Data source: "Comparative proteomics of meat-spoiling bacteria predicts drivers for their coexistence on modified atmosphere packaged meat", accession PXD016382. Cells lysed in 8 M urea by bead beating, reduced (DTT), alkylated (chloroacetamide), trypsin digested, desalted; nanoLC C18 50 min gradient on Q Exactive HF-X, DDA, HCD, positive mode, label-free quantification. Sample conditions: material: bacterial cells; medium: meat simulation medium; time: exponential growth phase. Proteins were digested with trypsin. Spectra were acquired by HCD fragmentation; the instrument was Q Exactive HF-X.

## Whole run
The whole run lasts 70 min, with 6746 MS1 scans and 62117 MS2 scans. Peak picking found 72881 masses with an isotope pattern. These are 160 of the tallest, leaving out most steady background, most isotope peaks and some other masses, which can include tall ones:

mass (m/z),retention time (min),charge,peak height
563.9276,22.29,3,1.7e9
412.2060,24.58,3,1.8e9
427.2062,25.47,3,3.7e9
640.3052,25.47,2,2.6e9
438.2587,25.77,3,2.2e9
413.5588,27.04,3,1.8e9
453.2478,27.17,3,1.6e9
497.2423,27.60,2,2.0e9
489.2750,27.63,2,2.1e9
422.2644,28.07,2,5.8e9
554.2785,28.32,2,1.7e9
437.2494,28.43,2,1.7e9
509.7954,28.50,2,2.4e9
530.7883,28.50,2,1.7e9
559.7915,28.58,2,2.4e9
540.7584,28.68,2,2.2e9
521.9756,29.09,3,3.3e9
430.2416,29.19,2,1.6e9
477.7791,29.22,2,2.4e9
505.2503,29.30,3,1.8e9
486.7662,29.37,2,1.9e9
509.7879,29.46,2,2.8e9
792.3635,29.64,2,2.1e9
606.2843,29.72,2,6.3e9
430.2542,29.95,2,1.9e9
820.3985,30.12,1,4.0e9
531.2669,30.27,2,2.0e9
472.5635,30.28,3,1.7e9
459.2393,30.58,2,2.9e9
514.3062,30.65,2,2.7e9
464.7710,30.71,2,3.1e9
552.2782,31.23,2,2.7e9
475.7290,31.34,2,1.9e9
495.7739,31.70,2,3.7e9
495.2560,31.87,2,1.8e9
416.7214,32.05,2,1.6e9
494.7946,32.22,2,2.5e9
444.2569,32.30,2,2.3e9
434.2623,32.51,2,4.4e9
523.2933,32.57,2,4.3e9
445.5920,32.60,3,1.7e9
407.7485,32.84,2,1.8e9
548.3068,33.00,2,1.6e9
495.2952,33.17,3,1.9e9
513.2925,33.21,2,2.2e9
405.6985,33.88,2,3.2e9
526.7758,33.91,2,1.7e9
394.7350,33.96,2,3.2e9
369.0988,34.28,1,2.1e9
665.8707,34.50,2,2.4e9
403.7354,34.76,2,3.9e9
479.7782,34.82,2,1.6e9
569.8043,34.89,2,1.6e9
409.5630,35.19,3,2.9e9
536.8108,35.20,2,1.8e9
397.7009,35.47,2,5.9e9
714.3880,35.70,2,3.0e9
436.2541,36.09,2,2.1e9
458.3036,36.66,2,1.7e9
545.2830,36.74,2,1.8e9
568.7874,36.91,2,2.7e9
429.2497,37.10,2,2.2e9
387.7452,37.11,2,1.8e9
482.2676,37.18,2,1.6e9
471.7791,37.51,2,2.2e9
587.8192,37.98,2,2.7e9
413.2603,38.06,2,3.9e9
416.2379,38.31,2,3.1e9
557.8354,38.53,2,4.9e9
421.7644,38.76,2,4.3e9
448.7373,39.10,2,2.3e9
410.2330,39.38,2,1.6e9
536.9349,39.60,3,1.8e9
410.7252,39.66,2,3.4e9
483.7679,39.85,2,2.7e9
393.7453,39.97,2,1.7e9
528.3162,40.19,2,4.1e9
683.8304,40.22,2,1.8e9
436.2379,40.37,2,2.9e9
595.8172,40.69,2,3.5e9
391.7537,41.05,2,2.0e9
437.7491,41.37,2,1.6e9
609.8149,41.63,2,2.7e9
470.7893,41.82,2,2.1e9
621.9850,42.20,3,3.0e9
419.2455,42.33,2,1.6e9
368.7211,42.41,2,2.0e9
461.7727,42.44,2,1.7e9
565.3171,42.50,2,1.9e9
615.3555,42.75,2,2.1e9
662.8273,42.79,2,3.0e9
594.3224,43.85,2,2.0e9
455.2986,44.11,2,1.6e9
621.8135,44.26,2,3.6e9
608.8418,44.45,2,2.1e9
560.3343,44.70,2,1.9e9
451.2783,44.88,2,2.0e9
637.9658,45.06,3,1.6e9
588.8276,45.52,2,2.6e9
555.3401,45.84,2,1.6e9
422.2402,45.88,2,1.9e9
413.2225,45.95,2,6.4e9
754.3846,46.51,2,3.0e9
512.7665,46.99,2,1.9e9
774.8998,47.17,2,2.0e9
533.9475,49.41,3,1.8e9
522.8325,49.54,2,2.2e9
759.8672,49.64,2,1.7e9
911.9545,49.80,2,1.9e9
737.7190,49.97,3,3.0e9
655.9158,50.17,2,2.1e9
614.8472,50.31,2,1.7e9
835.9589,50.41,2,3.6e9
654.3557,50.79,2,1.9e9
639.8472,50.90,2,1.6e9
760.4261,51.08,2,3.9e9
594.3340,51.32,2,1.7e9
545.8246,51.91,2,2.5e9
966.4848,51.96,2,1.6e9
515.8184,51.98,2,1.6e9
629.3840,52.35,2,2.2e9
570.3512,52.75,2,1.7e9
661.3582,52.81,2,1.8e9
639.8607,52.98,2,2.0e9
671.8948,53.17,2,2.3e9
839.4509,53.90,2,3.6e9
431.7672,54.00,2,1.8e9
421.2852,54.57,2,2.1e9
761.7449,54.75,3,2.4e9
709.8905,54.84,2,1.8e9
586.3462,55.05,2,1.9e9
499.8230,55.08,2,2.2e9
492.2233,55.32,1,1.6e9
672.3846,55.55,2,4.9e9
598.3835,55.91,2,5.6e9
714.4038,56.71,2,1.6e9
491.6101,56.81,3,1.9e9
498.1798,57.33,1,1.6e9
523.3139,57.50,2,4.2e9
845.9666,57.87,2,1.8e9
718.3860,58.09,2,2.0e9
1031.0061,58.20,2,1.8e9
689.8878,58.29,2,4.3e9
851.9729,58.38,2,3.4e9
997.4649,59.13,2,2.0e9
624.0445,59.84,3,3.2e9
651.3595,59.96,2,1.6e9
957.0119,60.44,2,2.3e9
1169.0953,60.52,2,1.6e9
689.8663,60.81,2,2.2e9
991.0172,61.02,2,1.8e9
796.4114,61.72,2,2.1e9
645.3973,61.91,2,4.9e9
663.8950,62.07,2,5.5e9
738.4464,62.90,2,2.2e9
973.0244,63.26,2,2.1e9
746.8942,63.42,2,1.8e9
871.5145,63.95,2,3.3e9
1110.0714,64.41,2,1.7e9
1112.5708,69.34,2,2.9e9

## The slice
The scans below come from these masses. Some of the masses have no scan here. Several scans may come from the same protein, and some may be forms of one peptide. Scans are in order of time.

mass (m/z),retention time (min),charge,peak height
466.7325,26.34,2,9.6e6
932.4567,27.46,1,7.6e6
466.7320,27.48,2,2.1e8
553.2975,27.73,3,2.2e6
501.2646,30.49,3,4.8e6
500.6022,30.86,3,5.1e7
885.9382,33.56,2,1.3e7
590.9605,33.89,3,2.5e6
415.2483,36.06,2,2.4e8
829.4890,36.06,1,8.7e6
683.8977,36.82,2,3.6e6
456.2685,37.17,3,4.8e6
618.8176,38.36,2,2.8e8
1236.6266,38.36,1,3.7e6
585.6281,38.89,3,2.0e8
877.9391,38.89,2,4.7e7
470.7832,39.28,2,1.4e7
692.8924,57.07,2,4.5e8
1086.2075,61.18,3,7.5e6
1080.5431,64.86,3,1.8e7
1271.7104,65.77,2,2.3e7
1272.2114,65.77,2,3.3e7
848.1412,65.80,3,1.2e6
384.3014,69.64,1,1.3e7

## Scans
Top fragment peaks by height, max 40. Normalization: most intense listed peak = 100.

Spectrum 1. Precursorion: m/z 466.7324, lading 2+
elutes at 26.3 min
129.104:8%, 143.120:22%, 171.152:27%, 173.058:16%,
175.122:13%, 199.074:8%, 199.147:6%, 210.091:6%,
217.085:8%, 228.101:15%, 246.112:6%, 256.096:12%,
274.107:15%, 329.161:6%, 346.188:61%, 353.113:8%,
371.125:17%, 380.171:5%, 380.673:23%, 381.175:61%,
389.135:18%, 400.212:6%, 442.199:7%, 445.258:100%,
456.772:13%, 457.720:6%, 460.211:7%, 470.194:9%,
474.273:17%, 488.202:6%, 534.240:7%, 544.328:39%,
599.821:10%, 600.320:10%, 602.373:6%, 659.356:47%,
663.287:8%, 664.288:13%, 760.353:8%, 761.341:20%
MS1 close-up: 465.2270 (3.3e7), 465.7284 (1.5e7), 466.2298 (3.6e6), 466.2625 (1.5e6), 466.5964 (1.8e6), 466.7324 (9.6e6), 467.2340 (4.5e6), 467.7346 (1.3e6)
Likeliest peptide: N[Deamidated]GTDVVGNR (confident)
Protein: Protein RecA (recA, A0A2R8A241)
Annotated peaks:
175.122	y1 +R
346.188	y3 +GN
445.258	y4 +V
544.328	y5 +V
659.356	y6 +D
173.058	b2 +N[Deamidated]G
274.107	b3 +T
389.135	b4 +D
488.202	b5 +V
329.161	y3-NH3
400.212	y8-H2O(2+)
256.096	b3-H2O
371.125	b4-H2O
470.194	b5-H2O
246.112	a3
460.211	a5
171.152	internal VV-CO
199.074	internal TD-H2O
199.147	internal VV
217.085	internal TD

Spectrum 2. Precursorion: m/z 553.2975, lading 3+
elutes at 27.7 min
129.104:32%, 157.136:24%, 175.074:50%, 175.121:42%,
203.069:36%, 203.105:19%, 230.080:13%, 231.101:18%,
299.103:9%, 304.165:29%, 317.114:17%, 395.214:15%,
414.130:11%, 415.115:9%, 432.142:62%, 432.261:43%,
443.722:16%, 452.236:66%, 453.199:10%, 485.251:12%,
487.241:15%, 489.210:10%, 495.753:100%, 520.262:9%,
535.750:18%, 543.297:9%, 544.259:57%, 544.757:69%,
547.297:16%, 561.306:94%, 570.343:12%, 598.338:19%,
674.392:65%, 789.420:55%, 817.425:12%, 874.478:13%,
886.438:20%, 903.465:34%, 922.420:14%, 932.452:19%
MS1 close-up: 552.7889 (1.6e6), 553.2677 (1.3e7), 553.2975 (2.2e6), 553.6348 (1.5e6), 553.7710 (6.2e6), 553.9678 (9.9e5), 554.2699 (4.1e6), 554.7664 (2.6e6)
Likeliest peptide: RAEQIKN[Deamidated]GTDVVGNR (likely)
Protein: Protein RecA (recA, A0A2R8A241), if the peptide is right
Annotated peaks:
175.121	y1 +R
817.425	y8
932.452	y9 +N[Deamidated]
485.251	b4
598.338	b5 +I
570.343	a5
547.297	precursor-H2O(3+)

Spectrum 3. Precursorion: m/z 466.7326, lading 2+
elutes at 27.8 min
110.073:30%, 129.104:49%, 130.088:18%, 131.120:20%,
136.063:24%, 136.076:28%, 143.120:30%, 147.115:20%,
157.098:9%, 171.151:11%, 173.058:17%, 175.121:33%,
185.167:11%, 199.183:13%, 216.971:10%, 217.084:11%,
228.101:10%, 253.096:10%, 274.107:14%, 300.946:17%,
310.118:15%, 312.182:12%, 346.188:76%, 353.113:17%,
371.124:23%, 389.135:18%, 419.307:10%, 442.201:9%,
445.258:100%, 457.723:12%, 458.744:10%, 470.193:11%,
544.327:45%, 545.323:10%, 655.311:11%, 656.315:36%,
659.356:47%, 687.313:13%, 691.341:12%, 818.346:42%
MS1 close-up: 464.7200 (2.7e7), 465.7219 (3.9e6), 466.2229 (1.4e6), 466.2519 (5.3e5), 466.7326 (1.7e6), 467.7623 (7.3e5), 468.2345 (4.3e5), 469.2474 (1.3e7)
The same precursor as scan 1. The peaks in common include scan 1's b2, b3, b4, y1, y3, y4, y5 and y6.
Likeliest peptide: N[Deamidated]GTDVVGNR (confident)
Protein: Protein RecA (recA, A0A2R8A241)
Annotated peaks:
175.121	y1 +R
346.188	y3 +GN
445.258	y4 +V
544.327	y5 +V
659.356	y6 +D
173.058	b2 +N[Deamidated]G
274.107	b3 +T
389.135	b4 +D
371.124	b4-H2O
470.193	b5-H2O
457.723	precursor-H2O(2+)
129.104	internal VG-CO
157.098	internal VG
217.084	internal TD

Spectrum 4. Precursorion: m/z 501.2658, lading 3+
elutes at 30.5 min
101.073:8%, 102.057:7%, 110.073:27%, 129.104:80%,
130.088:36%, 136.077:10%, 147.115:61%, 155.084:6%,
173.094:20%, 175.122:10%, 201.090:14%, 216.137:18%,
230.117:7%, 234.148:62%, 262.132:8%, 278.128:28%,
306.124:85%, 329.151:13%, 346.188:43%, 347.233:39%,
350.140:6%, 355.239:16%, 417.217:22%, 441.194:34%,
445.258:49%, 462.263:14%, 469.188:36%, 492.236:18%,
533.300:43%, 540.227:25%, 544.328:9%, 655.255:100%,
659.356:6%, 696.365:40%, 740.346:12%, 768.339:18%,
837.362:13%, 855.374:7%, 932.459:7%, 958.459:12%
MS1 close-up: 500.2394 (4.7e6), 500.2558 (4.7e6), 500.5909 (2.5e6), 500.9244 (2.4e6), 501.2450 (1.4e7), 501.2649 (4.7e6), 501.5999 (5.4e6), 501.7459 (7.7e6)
Relative to scan 3, the neutral mass is about 569.32 Da heavier. Recurring here: scan 3's y1, y3, y4, y5 and y6. Shifted by that mass: that scan's b4 to 958.459 (b9 here).
Likeliest peptide: AEQIKN[Deamidated]GTDVVGNR (probable)
Protein: Protein RecA (recA, A0A2R8A241)
Annotated peaks:
175.122	y1 +R
346.188	y3 +GN
445.258	y4 +V
544.328	y5 +V
659.356	y6 +D
932.459	y9 +N[Deamidated]GT
201.090	b2 +AE
329.151	b3 +Q
958.459	b9
173.094	a2
101.073	imm Q
102.057	imm E

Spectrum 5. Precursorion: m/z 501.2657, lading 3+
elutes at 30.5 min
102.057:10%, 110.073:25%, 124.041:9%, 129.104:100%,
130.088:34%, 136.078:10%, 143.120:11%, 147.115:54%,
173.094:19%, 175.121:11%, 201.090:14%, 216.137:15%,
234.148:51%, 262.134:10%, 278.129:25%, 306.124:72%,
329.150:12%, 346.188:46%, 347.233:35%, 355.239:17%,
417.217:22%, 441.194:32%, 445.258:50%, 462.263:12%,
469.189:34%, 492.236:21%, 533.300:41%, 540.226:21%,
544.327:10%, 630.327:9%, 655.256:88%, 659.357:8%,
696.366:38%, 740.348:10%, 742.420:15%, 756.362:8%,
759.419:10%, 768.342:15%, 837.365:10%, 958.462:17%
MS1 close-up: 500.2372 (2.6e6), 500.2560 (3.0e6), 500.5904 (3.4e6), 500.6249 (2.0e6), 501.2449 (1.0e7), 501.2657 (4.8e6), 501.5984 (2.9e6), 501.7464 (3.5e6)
Same precursor as scan 4 and at about the same time. Recurring here: scan 4's b2, b3, b9, y1, y3, y4, y5 and y6.
Likeliest peptide: AEQIKN[Deamidated]GTDVVGNR (probable)
Protein: Protein RecA (recA, A0A2R8A241)
Annotated peaks:
175.121	y1 +R
346.188	y3 +GN
445.258	y4 +V
544.327	y5 +V
659.357	y6 +D
201.090	b2 +AE
329.150	b3 +Q
958.462	b9
173.094	a2
102.057	imm E

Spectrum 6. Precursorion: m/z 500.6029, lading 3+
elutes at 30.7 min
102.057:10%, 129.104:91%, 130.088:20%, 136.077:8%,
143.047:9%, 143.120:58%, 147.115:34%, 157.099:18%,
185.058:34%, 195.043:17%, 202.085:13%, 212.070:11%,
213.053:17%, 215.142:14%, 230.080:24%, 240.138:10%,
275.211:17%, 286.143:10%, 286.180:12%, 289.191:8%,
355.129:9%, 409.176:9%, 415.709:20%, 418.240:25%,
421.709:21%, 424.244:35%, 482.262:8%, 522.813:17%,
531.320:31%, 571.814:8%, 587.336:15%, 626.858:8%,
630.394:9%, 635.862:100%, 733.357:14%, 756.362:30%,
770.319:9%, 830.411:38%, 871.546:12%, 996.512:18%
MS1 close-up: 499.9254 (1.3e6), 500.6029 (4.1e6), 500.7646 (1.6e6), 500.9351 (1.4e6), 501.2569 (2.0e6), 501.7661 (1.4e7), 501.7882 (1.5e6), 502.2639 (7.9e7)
Likeliest peptide: DNPELREEIEKK (probable)
Protein: Protein RecA (recA, A0A2R8A241)
Annotated peaks:
147.115	y1 +K
275.211	y2 +K
522.813	y8(2+)
587.336	y9(2+) +E
635.862	y10(2+) +P
424.244	y10(3+)
230.080	b2 +DN
129.104	y1-H2O
130.088	y1-NH3
626.858	y10-H2O(2+)
212.070	b2-H2O
213.053	b2-NH3
202.085	a2
102.057	imm E

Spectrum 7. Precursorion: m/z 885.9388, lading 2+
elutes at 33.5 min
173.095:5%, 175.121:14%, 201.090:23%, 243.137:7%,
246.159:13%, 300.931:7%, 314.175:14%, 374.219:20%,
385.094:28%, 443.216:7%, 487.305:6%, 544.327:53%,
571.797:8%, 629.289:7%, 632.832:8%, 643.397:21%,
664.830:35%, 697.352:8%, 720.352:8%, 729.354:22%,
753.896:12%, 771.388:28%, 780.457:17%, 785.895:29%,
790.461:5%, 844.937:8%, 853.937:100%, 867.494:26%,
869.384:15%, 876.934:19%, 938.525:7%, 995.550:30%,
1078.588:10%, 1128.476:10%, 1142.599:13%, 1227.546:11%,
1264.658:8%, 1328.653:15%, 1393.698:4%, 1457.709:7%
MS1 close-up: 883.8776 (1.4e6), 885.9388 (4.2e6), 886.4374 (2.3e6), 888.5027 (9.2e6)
Likeliest peptide: AEIEGEM[Oxidation]GASHVGLQAR (confident)
Protein: Protein RecA (recA, A0A2R8A241)
Annotated peaks:
175.121	y1 +R
246.159	y2 +A
374.219	y3 +Q
487.305	y4 +L
544.327	y5 +G
643.397	y6 +V
780.457	y7 +H
867.494	y8 +S
938.525	y9 +A
995.550	y10 +G
571.797	y11(2+) +M[Oxidation]
1328.653	y13 +GE
664.830	y13(2+)
1457.709	y14 +E
729.354	y14(2+)
785.895	y15(2+) +I
201.090	b2 +AE
314.175	b3 +I
443.216	b4 +E
629.289	b6 +GE
1128.476	b11
1227.546	b12 +V
1078.588	y11-CH4SO
1264.658	y13-CH4SO
632.832	y13-CH4SO(2+)
1393.698	y14-CH4SO
697.352	y14-CH4SO(2+)
720.352	y14-H2O(2+)
753.896	y15-CH4SO(2+)
173.095	a2
853.937	precursor-CH4SO(2+)
876.934	precursor-H2O(2+)
243.137	internal EI

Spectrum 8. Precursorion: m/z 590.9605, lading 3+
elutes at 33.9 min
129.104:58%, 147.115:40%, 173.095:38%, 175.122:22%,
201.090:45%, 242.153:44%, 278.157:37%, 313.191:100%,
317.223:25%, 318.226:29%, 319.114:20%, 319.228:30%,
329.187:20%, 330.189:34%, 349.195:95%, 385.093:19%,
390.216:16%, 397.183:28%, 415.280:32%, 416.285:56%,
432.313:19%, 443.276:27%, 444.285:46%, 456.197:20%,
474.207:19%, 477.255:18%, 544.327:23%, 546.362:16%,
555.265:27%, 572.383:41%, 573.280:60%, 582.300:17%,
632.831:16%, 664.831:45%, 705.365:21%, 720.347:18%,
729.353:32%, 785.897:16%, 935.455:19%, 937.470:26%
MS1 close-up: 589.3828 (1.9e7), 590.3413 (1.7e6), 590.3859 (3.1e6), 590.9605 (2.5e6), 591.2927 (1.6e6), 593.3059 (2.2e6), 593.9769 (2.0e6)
Same neutral mass as scan 7, in a different charge state and at about the same time. Shared peaks include that scan's b2, y1, y5, y13(2+), y14(2+) and y15(2+).
Likeliest peptide: AEIEGEM[Oxidation]GASHVGLQAR (probable)
Protein: Protein RecA (recA, A0A2R8A241)
Annotated peaks:
175.122	y1 +R
544.327	y5
664.831	y13(2+)
729.353	y14(2+) +E
785.897	y15(2+) +I
201.090	b2 +AE
632.831	y13-CH4SO(2+)
720.347	y14-H2O(2+)
173.095	a2

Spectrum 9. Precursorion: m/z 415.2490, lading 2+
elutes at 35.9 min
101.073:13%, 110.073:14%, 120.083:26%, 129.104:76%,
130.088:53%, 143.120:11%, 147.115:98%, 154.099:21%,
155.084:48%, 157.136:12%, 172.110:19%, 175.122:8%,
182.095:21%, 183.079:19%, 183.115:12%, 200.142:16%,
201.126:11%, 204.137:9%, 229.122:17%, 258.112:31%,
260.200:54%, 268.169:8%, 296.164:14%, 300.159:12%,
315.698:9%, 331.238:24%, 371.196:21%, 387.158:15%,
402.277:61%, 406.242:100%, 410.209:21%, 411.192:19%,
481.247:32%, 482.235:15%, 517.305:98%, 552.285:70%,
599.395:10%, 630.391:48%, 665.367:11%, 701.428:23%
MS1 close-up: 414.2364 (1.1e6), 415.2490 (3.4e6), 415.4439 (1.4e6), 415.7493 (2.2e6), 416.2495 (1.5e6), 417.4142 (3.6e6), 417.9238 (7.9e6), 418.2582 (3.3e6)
Likeliest peptide: QALDAALK (confident)
Protein: Protein RecA (recA, A0A2R8A241)
Annotated peaks:
147.115	y1 +K
260.200	y2 +L
331.238	y3 +A
402.277	y4 +A
517.305	y5 +D
630.391	y6 +L
315.698	y6(2+)
701.428	y7 +A
129.104	y1-H2O
130.088	y1-NH3
182.095	b2-H2O
183.079	b2-NH3
296.164	b3-NH3
410.209	b4-H2O
411.192	b4-NH3
481.247	b5-H2O
482.235	b5-NH3
552.285	b6-H2O
665.367	b7-H2O
101.073	a1
172.110	a2
406.242	precursor-H2O(2+)
201.126	internal LD-CO
229.122	internal LD
258.112	internal DAA
300.159	internal ALD
371.196	internal ALDA

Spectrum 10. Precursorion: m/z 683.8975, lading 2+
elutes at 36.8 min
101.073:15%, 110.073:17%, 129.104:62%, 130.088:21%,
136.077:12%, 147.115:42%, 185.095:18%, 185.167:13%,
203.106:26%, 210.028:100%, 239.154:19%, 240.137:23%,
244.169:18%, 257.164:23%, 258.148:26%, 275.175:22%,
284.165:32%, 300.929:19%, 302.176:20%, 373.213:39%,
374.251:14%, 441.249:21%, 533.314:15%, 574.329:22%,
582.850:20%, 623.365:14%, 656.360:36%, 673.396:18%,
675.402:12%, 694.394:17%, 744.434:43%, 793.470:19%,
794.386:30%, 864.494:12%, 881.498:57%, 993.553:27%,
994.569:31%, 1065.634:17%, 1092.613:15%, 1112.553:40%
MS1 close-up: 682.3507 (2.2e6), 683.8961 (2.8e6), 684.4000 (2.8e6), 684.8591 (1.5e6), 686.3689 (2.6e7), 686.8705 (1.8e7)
Likeliest peptide: TTVALHAVAEVQK (confident)
Protein: Protein RecA (recA, A0A2R8A241)
Annotated peaks:
147.115	y1 +K
275.175	y2 +Q
374.251	y3 +V
574.329	y5 +AE
673.396	y6 +V
744.434	y7 +A
881.498	y8 +H
441.249	y8(2+)
994.569	y9 +L
1065.634	y10 +A
533.314	y10(2+)
582.850	y11(2+) +V
203.106	b2 +TT
302.176	b3 +V
373.213	b4 +A
623.365	b6 +LH
694.394	b7 +A
793.470	b8 +V
864.494	b9 +A
993.553	b10 +E
1092.613	b11 +V
129.104	y1-H2O
130.088	y1-NH3
257.164	y2-H2O
258.148	y2-NH3
656.360	y6-NH3
185.095	b2-H2O
284.165	b3-H2O
101.073	imm Q
110.073	imm H

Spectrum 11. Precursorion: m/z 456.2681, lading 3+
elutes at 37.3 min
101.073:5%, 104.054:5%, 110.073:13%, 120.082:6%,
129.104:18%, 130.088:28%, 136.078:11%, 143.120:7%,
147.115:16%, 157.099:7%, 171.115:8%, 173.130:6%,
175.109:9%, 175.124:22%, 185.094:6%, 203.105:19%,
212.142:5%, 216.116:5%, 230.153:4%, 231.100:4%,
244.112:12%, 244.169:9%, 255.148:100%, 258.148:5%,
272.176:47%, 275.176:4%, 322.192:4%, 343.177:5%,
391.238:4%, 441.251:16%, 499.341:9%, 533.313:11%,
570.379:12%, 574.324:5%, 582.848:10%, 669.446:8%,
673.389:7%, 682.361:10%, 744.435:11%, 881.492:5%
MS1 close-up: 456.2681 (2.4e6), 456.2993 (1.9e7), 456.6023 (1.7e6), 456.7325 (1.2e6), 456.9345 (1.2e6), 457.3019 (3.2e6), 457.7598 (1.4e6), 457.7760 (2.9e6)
The same neutral mass as scan 10, in a different charge state and at about the same time. Shared peaks include that scan's y1, y2, y5, y7, y8, y8(2+), y10(2+) and y11(2+).
Likeliest peptide: TTVALHAVAEVQK (confident)
Protein: Protein RecA (recA, A0A2R8A241)
Annotated peaks:
147.115	y1 +K
275.176	y2 +Q
574.324	y5 +AEV
744.435	y7 +AV
881.492	y8 +H
441.251	y8(2+)
533.313	y10(2+) +AL
582.848	y11(2+) +V
203.105	b2 +TT
129.104	y1-H2O
130.088	y1-NH3
258.148	y2-NH3
185.094	b2-H2O
175.109	a2
322.192	internal ALH
101.073	imm Q
110.073	imm H

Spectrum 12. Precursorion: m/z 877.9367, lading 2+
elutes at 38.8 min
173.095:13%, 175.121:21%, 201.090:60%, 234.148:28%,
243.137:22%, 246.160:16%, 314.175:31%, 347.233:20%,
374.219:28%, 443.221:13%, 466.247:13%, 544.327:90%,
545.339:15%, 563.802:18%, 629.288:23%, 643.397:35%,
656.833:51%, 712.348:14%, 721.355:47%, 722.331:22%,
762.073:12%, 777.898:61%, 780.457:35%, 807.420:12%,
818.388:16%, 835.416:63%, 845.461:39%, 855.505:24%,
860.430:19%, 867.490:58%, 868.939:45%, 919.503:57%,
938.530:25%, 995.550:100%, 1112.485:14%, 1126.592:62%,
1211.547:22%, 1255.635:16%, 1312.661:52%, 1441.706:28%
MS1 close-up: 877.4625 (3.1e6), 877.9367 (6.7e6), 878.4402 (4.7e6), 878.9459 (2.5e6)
Compared with scan 8, this peptide measures about 16.00 Da lighter. Shared peaks include that scan's b2, y1 and y5. Moved by the same mass, divided by the ion's charge: scan 8's y13(2+) to 656.833, y14(2+) to 721.355, y15(2+) to 777.898.
Likeliest peptide: AEIEGEMGASHVGLQAR (confident)
Protein: Protein RecA (recA, A0A2R8A241)
Annotated peaks:
175.121	y1 +R
246.160	y2 +A
374.219	y3 +Q
544.327	y5 +GL
643.397	y6 +V
780.457	y7 +H
867.490	y8 +S
938.530	y9 +A
995.550	y10 +G
1126.592	y11 +M
563.802	y11(2+)
1255.635	y12 +E
1312.661	y13 +G
656.833	y13(2+)
1441.706	y14 +E
721.355	y14(2+)
777.898	y15(2+) +I
201.090	b2 +AE
314.175	b3 +I
443.221	b4 +E
629.288	b6 +GE
1112.485	b11
1211.547	b12 +V
712.348	y14-H2O(2+)
173.095	a2
868.939	precursor-H2O(2+)
243.137	internal EI

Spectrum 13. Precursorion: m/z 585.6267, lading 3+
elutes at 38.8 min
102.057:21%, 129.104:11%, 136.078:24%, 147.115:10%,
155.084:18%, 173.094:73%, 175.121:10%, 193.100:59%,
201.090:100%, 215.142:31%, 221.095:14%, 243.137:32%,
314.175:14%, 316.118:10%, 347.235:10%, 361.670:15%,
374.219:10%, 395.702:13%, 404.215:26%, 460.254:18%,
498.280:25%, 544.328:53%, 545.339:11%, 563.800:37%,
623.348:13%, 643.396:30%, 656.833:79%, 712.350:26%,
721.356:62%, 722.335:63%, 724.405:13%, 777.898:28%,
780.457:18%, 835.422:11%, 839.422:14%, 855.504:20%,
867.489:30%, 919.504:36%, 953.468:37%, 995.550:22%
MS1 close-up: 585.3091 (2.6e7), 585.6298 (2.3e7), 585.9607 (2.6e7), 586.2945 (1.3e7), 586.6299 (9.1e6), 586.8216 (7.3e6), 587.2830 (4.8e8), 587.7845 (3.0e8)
Same neutral mass as scan 12, in a different charge state and at about the same time. Recurring here: that scan's y6, y7, y8, y10, y11(2+), y13(2+), y14(2+) and y15(2+).
Likeliest peptide: AEIEGEMGASHVGLQAR (confident)
Protein: Protein RecA (recA, A0A2R8A241)
Annotated peaks:
175.121	y1 +R
374.219	y3 +QA
544.328	y5 +GL
643.396	y6 +V
780.457	y7 +H
867.489	y8 +S
995.550	y10 +GA
498.280	y10(2+)
563.800	y11(2+) +M
656.833	y13(2+) +GE
721.356	y14(2+) +E
777.898	y15(2+) +I
201.090	b2 +AE
314.175	b3 +I
712.350	y14-H2O(2+)
173.094	a2
215.142	internal EI-CO
243.137	internal EI
316.118	internal EGE
102.057	imm E

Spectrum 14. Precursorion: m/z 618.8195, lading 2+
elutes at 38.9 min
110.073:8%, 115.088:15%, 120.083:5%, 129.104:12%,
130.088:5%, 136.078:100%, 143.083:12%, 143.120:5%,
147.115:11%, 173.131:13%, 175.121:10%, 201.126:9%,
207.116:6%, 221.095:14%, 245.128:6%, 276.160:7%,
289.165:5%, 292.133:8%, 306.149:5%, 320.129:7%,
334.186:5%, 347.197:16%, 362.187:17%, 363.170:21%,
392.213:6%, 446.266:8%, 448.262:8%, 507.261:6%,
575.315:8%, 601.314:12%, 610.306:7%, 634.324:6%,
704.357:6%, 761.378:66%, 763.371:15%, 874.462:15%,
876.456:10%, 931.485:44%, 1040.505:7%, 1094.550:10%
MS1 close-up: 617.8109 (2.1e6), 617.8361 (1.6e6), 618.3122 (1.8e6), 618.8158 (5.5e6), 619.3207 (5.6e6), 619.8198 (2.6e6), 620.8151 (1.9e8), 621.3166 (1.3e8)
Likeliest peptide: AAYGIGEEVAEK (confident)
Protein: Protein RecA (recA, A0A2R8A241)
Annotated peaks:
147.115	y1 +K
276.160	y2 +E
347.197	y3 +A
446.266	y4 +V
575.315	y5 +E
704.357	y6 +E
761.378	y7 +G
874.462	y8 +I
931.485	y9 +G
1094.550	y10 +Y
143.083	b2 +AA
306.149	b3 +Y
363.170	b4 +G
129.104	y1-H2O
130.088	y1-NH3
115.088	a2
610.306	precursor-NH3(2+)
221.095	internal YG
292.133	internal AYG
136.078	imm Y

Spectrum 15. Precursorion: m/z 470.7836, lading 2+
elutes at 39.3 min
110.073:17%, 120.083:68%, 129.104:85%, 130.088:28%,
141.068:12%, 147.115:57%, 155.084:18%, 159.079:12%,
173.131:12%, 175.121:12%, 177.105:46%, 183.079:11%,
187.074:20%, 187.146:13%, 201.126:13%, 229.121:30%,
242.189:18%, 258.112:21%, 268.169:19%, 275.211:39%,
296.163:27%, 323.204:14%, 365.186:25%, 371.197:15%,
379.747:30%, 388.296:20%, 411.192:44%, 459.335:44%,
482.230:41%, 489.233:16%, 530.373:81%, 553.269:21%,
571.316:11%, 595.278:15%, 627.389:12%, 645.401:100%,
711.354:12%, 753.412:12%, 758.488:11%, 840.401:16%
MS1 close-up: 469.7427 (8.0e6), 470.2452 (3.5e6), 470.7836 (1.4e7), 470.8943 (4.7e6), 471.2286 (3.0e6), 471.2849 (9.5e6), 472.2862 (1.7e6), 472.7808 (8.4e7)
Likeliest peptide: [Gln->pyro-Glu]-QALDAALKK (confident)
Protein: Protein RecA (recA, A0A2R8A241)
Annotated peaks:
147.115	y1 +K
275.211	y2 +K
388.296	y3 +L
459.335	y4 +A
530.373	y5 +A
645.401	y6 +D
323.204	y6(2+)
758.488	y7 +L
379.747	y7(2+)
183.079	b2 +[Gln->pyro-Glu]-QA
296.163	b3 +L
411.192	b4 +D
482.230	b5 +A
553.269	b6 +A
129.104	y1-H2O
130.088	y1-NH3
627.389	y6-H2O
155.084	a2
268.169	a3
159.079	internal DA-CO
187.074	internal DA
201.126	internal LD-CO
229.121	internal LD
242.189	internal LK
258.112	internal DAA
371.197	internal ALDA

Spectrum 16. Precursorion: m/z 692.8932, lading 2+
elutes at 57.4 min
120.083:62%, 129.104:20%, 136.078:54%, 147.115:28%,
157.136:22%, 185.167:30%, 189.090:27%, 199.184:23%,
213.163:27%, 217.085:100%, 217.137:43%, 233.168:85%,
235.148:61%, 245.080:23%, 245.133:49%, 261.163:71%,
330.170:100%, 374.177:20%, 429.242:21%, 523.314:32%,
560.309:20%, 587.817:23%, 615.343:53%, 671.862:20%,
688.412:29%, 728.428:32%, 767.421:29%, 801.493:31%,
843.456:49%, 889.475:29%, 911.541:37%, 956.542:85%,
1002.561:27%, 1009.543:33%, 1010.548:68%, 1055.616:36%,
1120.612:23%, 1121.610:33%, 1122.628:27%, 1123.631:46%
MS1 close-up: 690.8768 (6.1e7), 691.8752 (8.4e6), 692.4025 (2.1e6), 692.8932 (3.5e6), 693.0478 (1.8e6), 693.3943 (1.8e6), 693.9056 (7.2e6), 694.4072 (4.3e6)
Likeliest peptide: SEIVLDLPEIEK (possible); or SELVLDLPEIEK (possible)
I/L variants: identical fragment masses.
Protein: Protein RecA (recA, A0A2R8A241)
Annotated peaks under the best match:
147.115	y1 +K
615.343	y5
728.428	y6 +L
843.456	y7 +D
956.542	y8 +L
1055.616	y9 +V
217.085	b2 +SE
330.170	b3 +I
429.242	b4 +V
129.104	y1-H2O
189.090	a2

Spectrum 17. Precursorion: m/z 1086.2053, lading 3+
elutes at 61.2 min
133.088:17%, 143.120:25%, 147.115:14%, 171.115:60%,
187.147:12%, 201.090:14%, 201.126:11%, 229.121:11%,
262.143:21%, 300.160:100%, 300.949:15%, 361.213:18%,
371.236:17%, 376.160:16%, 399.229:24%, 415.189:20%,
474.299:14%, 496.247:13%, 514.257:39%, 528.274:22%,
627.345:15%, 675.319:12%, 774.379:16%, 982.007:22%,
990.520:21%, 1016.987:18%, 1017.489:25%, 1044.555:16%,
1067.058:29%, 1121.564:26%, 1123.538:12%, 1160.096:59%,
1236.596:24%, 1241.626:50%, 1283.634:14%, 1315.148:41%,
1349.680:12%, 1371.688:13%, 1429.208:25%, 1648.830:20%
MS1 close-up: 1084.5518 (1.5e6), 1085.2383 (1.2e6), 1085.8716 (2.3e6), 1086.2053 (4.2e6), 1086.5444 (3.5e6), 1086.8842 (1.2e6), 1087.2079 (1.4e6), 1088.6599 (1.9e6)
Likeliest peptide: VAEVDIM[Oxidation]YGEGISQVGELLDMGSEKDIVDK picked at isotope +1 (confident)
Protein: Protein RecA (recA, A0A2R8A241)
Annotated peaks:
147.115	y1 +K
262.143	y2 +D
361.213	y3 +V
474.299	y4 +I
990.520	y9
1121.564	y10 +M
1236.596	y11 +D
1349.680	y12 +L
1648.830	y15 +GEL
982.007	y18(2+) +SQV
1067.058	y20(2+) +GI
1160.096	y22(2+) +GE
1241.626	y23(2+) +Y
1315.148	y24(2+) +M[Oxidation]
1371.688	y25(2+) +I
1429.208	y26(2+) +D
171.115	b2 +VA
300.160	b3 +E
399.229	b4 +V
514.257	b5 +D
627.345	b6 +I
774.379	b7 +M[Oxidation]
496.247	b5-H2O
143.120	a2
371.236	a4
201.090	internal AE
201.126	internal IS
229.121	internal EV
376.160	internal DIM[Oxidation]
415.189	internal AEVD

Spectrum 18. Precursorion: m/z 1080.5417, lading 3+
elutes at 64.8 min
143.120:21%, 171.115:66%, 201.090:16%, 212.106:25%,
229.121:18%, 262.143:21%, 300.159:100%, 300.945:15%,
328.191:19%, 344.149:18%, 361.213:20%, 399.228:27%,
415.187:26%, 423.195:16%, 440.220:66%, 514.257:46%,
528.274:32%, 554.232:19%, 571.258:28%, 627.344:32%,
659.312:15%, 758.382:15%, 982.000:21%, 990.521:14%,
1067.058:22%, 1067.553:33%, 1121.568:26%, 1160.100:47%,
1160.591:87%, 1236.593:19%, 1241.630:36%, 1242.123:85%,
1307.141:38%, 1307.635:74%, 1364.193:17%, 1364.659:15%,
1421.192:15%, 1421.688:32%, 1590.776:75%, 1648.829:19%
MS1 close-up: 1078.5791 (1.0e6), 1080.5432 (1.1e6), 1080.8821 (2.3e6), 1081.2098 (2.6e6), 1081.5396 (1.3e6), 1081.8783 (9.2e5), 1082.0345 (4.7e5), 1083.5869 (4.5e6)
Likeliest peptide: VAEVDIMYGEGISQVGELLDMGSEKDIVDK (confident)
Protein: Protein RecA (recA, A0A2R8A241)
Annotated peaks:
262.143	y2 +DK
361.213	y3 +V
990.521	y9
1121.568	y10 +M
1236.593	y11 +D
1648.829	y15
982.000	y18(2+) +SQV
1067.058	y20(2+) +GI
1241.630	y23(2+) +YGE
1307.141	y24(2+) +M
1421.192	y26(2+) +DI
171.115	b2 +VA
300.159	b3 +E
399.228	b4 +V
514.257	b5 +D
627.344	b6 +I
758.382	b7 +M
1364.659	b13
143.120	a2
201.090	internal AE
229.121	internal EV
328.191	internal VDI
344.149	internal EVD
415.187	internal AEVD
1067.553	y20(2+) 13C
1242.123	y23(2+) 13C
1307.635	y24(2+) 13C
1421.688	y26(2+) 13C

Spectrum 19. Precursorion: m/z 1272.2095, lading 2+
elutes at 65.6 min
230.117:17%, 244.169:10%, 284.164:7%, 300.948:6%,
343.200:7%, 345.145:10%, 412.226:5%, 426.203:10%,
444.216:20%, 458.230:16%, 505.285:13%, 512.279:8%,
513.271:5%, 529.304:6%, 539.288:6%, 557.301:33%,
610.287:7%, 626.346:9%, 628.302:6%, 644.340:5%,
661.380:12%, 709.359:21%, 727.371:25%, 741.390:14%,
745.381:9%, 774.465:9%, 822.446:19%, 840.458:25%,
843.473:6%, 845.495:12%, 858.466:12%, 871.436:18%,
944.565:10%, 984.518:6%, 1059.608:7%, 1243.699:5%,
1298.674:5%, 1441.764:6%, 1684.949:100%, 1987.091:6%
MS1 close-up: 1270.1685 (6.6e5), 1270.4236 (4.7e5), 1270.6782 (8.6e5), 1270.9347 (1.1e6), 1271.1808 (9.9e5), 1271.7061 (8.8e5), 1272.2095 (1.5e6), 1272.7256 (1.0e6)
Likeliest peptide: VDTQISTIPSGSLALDVALGVGGFPK picked at isotope +1 (probable)
Protein: Protein RecA (recA, A0A2R8A241)
Annotated peaks:
244.169	y2 +PK
505.285	y5 +GGF
661.380	y7 +GV
774.465	y8 +L
845.495	y9 +A
944.565	y10 +V
1059.608	y11 +D
1684.949	y18
444.216	b4
557.301	b5 +I
745.381	b7 +ST
858.466	b8 +I
644.340	y7-NH3
426.203	b4-H2O
539.288	b5-H2O
727.371	b7-H2O
840.458	b8-H2O
529.304	a5
230.117	internal TQ
343.200	internal TQI
345.145	internal DTQ
458.230	internal DTQI
513.271	internal PSGSLA

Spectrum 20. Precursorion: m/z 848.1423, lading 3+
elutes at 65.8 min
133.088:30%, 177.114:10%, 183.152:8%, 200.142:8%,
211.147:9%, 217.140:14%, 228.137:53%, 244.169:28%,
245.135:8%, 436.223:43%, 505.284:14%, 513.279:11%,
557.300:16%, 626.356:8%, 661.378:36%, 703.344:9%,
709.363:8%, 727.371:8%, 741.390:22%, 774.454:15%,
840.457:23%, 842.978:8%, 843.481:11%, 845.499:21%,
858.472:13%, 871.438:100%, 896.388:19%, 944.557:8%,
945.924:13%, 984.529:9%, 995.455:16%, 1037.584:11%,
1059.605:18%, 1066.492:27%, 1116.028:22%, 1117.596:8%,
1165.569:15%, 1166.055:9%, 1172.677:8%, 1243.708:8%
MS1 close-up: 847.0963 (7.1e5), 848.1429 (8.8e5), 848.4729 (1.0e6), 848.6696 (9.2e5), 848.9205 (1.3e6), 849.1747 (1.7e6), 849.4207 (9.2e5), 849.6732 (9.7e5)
Likeliest peptide: VDTQISTIPSGSLALDVALGVGGFPK (probable)
Protein: Protein RecA (recA, A0A2R8A241)
Annotated peaks:
244.169	y2 +PK
505.284	y5 +GGF
661.378	y7 +GV
774.454	y8 +L
845.499	y9 +A
944.557	y10 +V
1059.605	y11 +D
1172.677	y12 +L
1243.708	y13 +A
842.978	y18(2+)
557.300	b5
858.472	b8 +STI
727.371	b7-H2O
840.457	b8-H2O
843.481	y18(2+) 13C

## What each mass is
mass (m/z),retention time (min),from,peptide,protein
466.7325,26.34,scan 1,N[Deamidated]GTDVVGNR,recA
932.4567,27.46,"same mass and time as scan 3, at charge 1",N[Deamidated]GTDVVGNR,recA
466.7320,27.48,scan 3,N[Deamidated]GTDVVGNR,recA
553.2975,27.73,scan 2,RAEQIKN[Deamidated]GTDVVGNR (uncertain),"recA, if the peptide is right"
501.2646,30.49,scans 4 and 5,AEQIKN[Deamidated]GTDVVGNR,recA
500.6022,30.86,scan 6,DNPELREEIEKK,recA
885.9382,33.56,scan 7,AEIEGEM[Oxidation]GASHVGLQAR,recA
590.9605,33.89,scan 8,AEIEGEM[Oxidation]GASHVGLQAR,recA
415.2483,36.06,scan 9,QALDAALK,recA
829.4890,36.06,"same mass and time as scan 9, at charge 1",QALDAALK,recA
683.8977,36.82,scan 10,TTVALHAVAEVQK,recA
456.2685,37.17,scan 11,TTVALHAVAEVQK,recA
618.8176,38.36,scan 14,AAYGIGEEVAEK,recA
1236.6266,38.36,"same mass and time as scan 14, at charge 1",AAYGIGEEVAEK,recA
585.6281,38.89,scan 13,AEIEGEMGASHVGLQAR,recA
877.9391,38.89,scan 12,AEIEGEMGASHVGLQAR,recA
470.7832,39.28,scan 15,[Gln->pyro-Glu]-QALDAALKK,recA
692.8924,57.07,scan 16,SEIVLDLPEIEK (I or L uncertain),recA
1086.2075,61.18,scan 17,VAEVDIM[Oxidation]YGEGISQVGELLDMGSEKDIVDK picked at isotope +1,recA
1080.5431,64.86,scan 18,VAEVDIMYGEGISQVGELLDMGSEKDIVDK,recA
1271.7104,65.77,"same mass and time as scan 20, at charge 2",VDTQISTIPSGSLALDVALGVGGFPK,recA
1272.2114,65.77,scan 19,VDTQISTIPSGSLALDVALGVGGFPK picked at isotope +1,recA
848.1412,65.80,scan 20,VDTQISTIPSGSLALDVALGVGGFPK,recA
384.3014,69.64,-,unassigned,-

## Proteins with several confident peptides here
- Scans 1, 3, 4, 5, 6, 7, 8, 9, 10, 11, 12, 13, 14, 15, 16, 17, 18, 19 and 20: 11 peptides of Protein RecA (recA, A0A2R8A241). These scans cover residues 7-15, 32-57, 72-84, 152-168, 227-240, 256-285, 310-321, 324-335 and 353-364 of its 364 residues. Scan 2 may belong here too.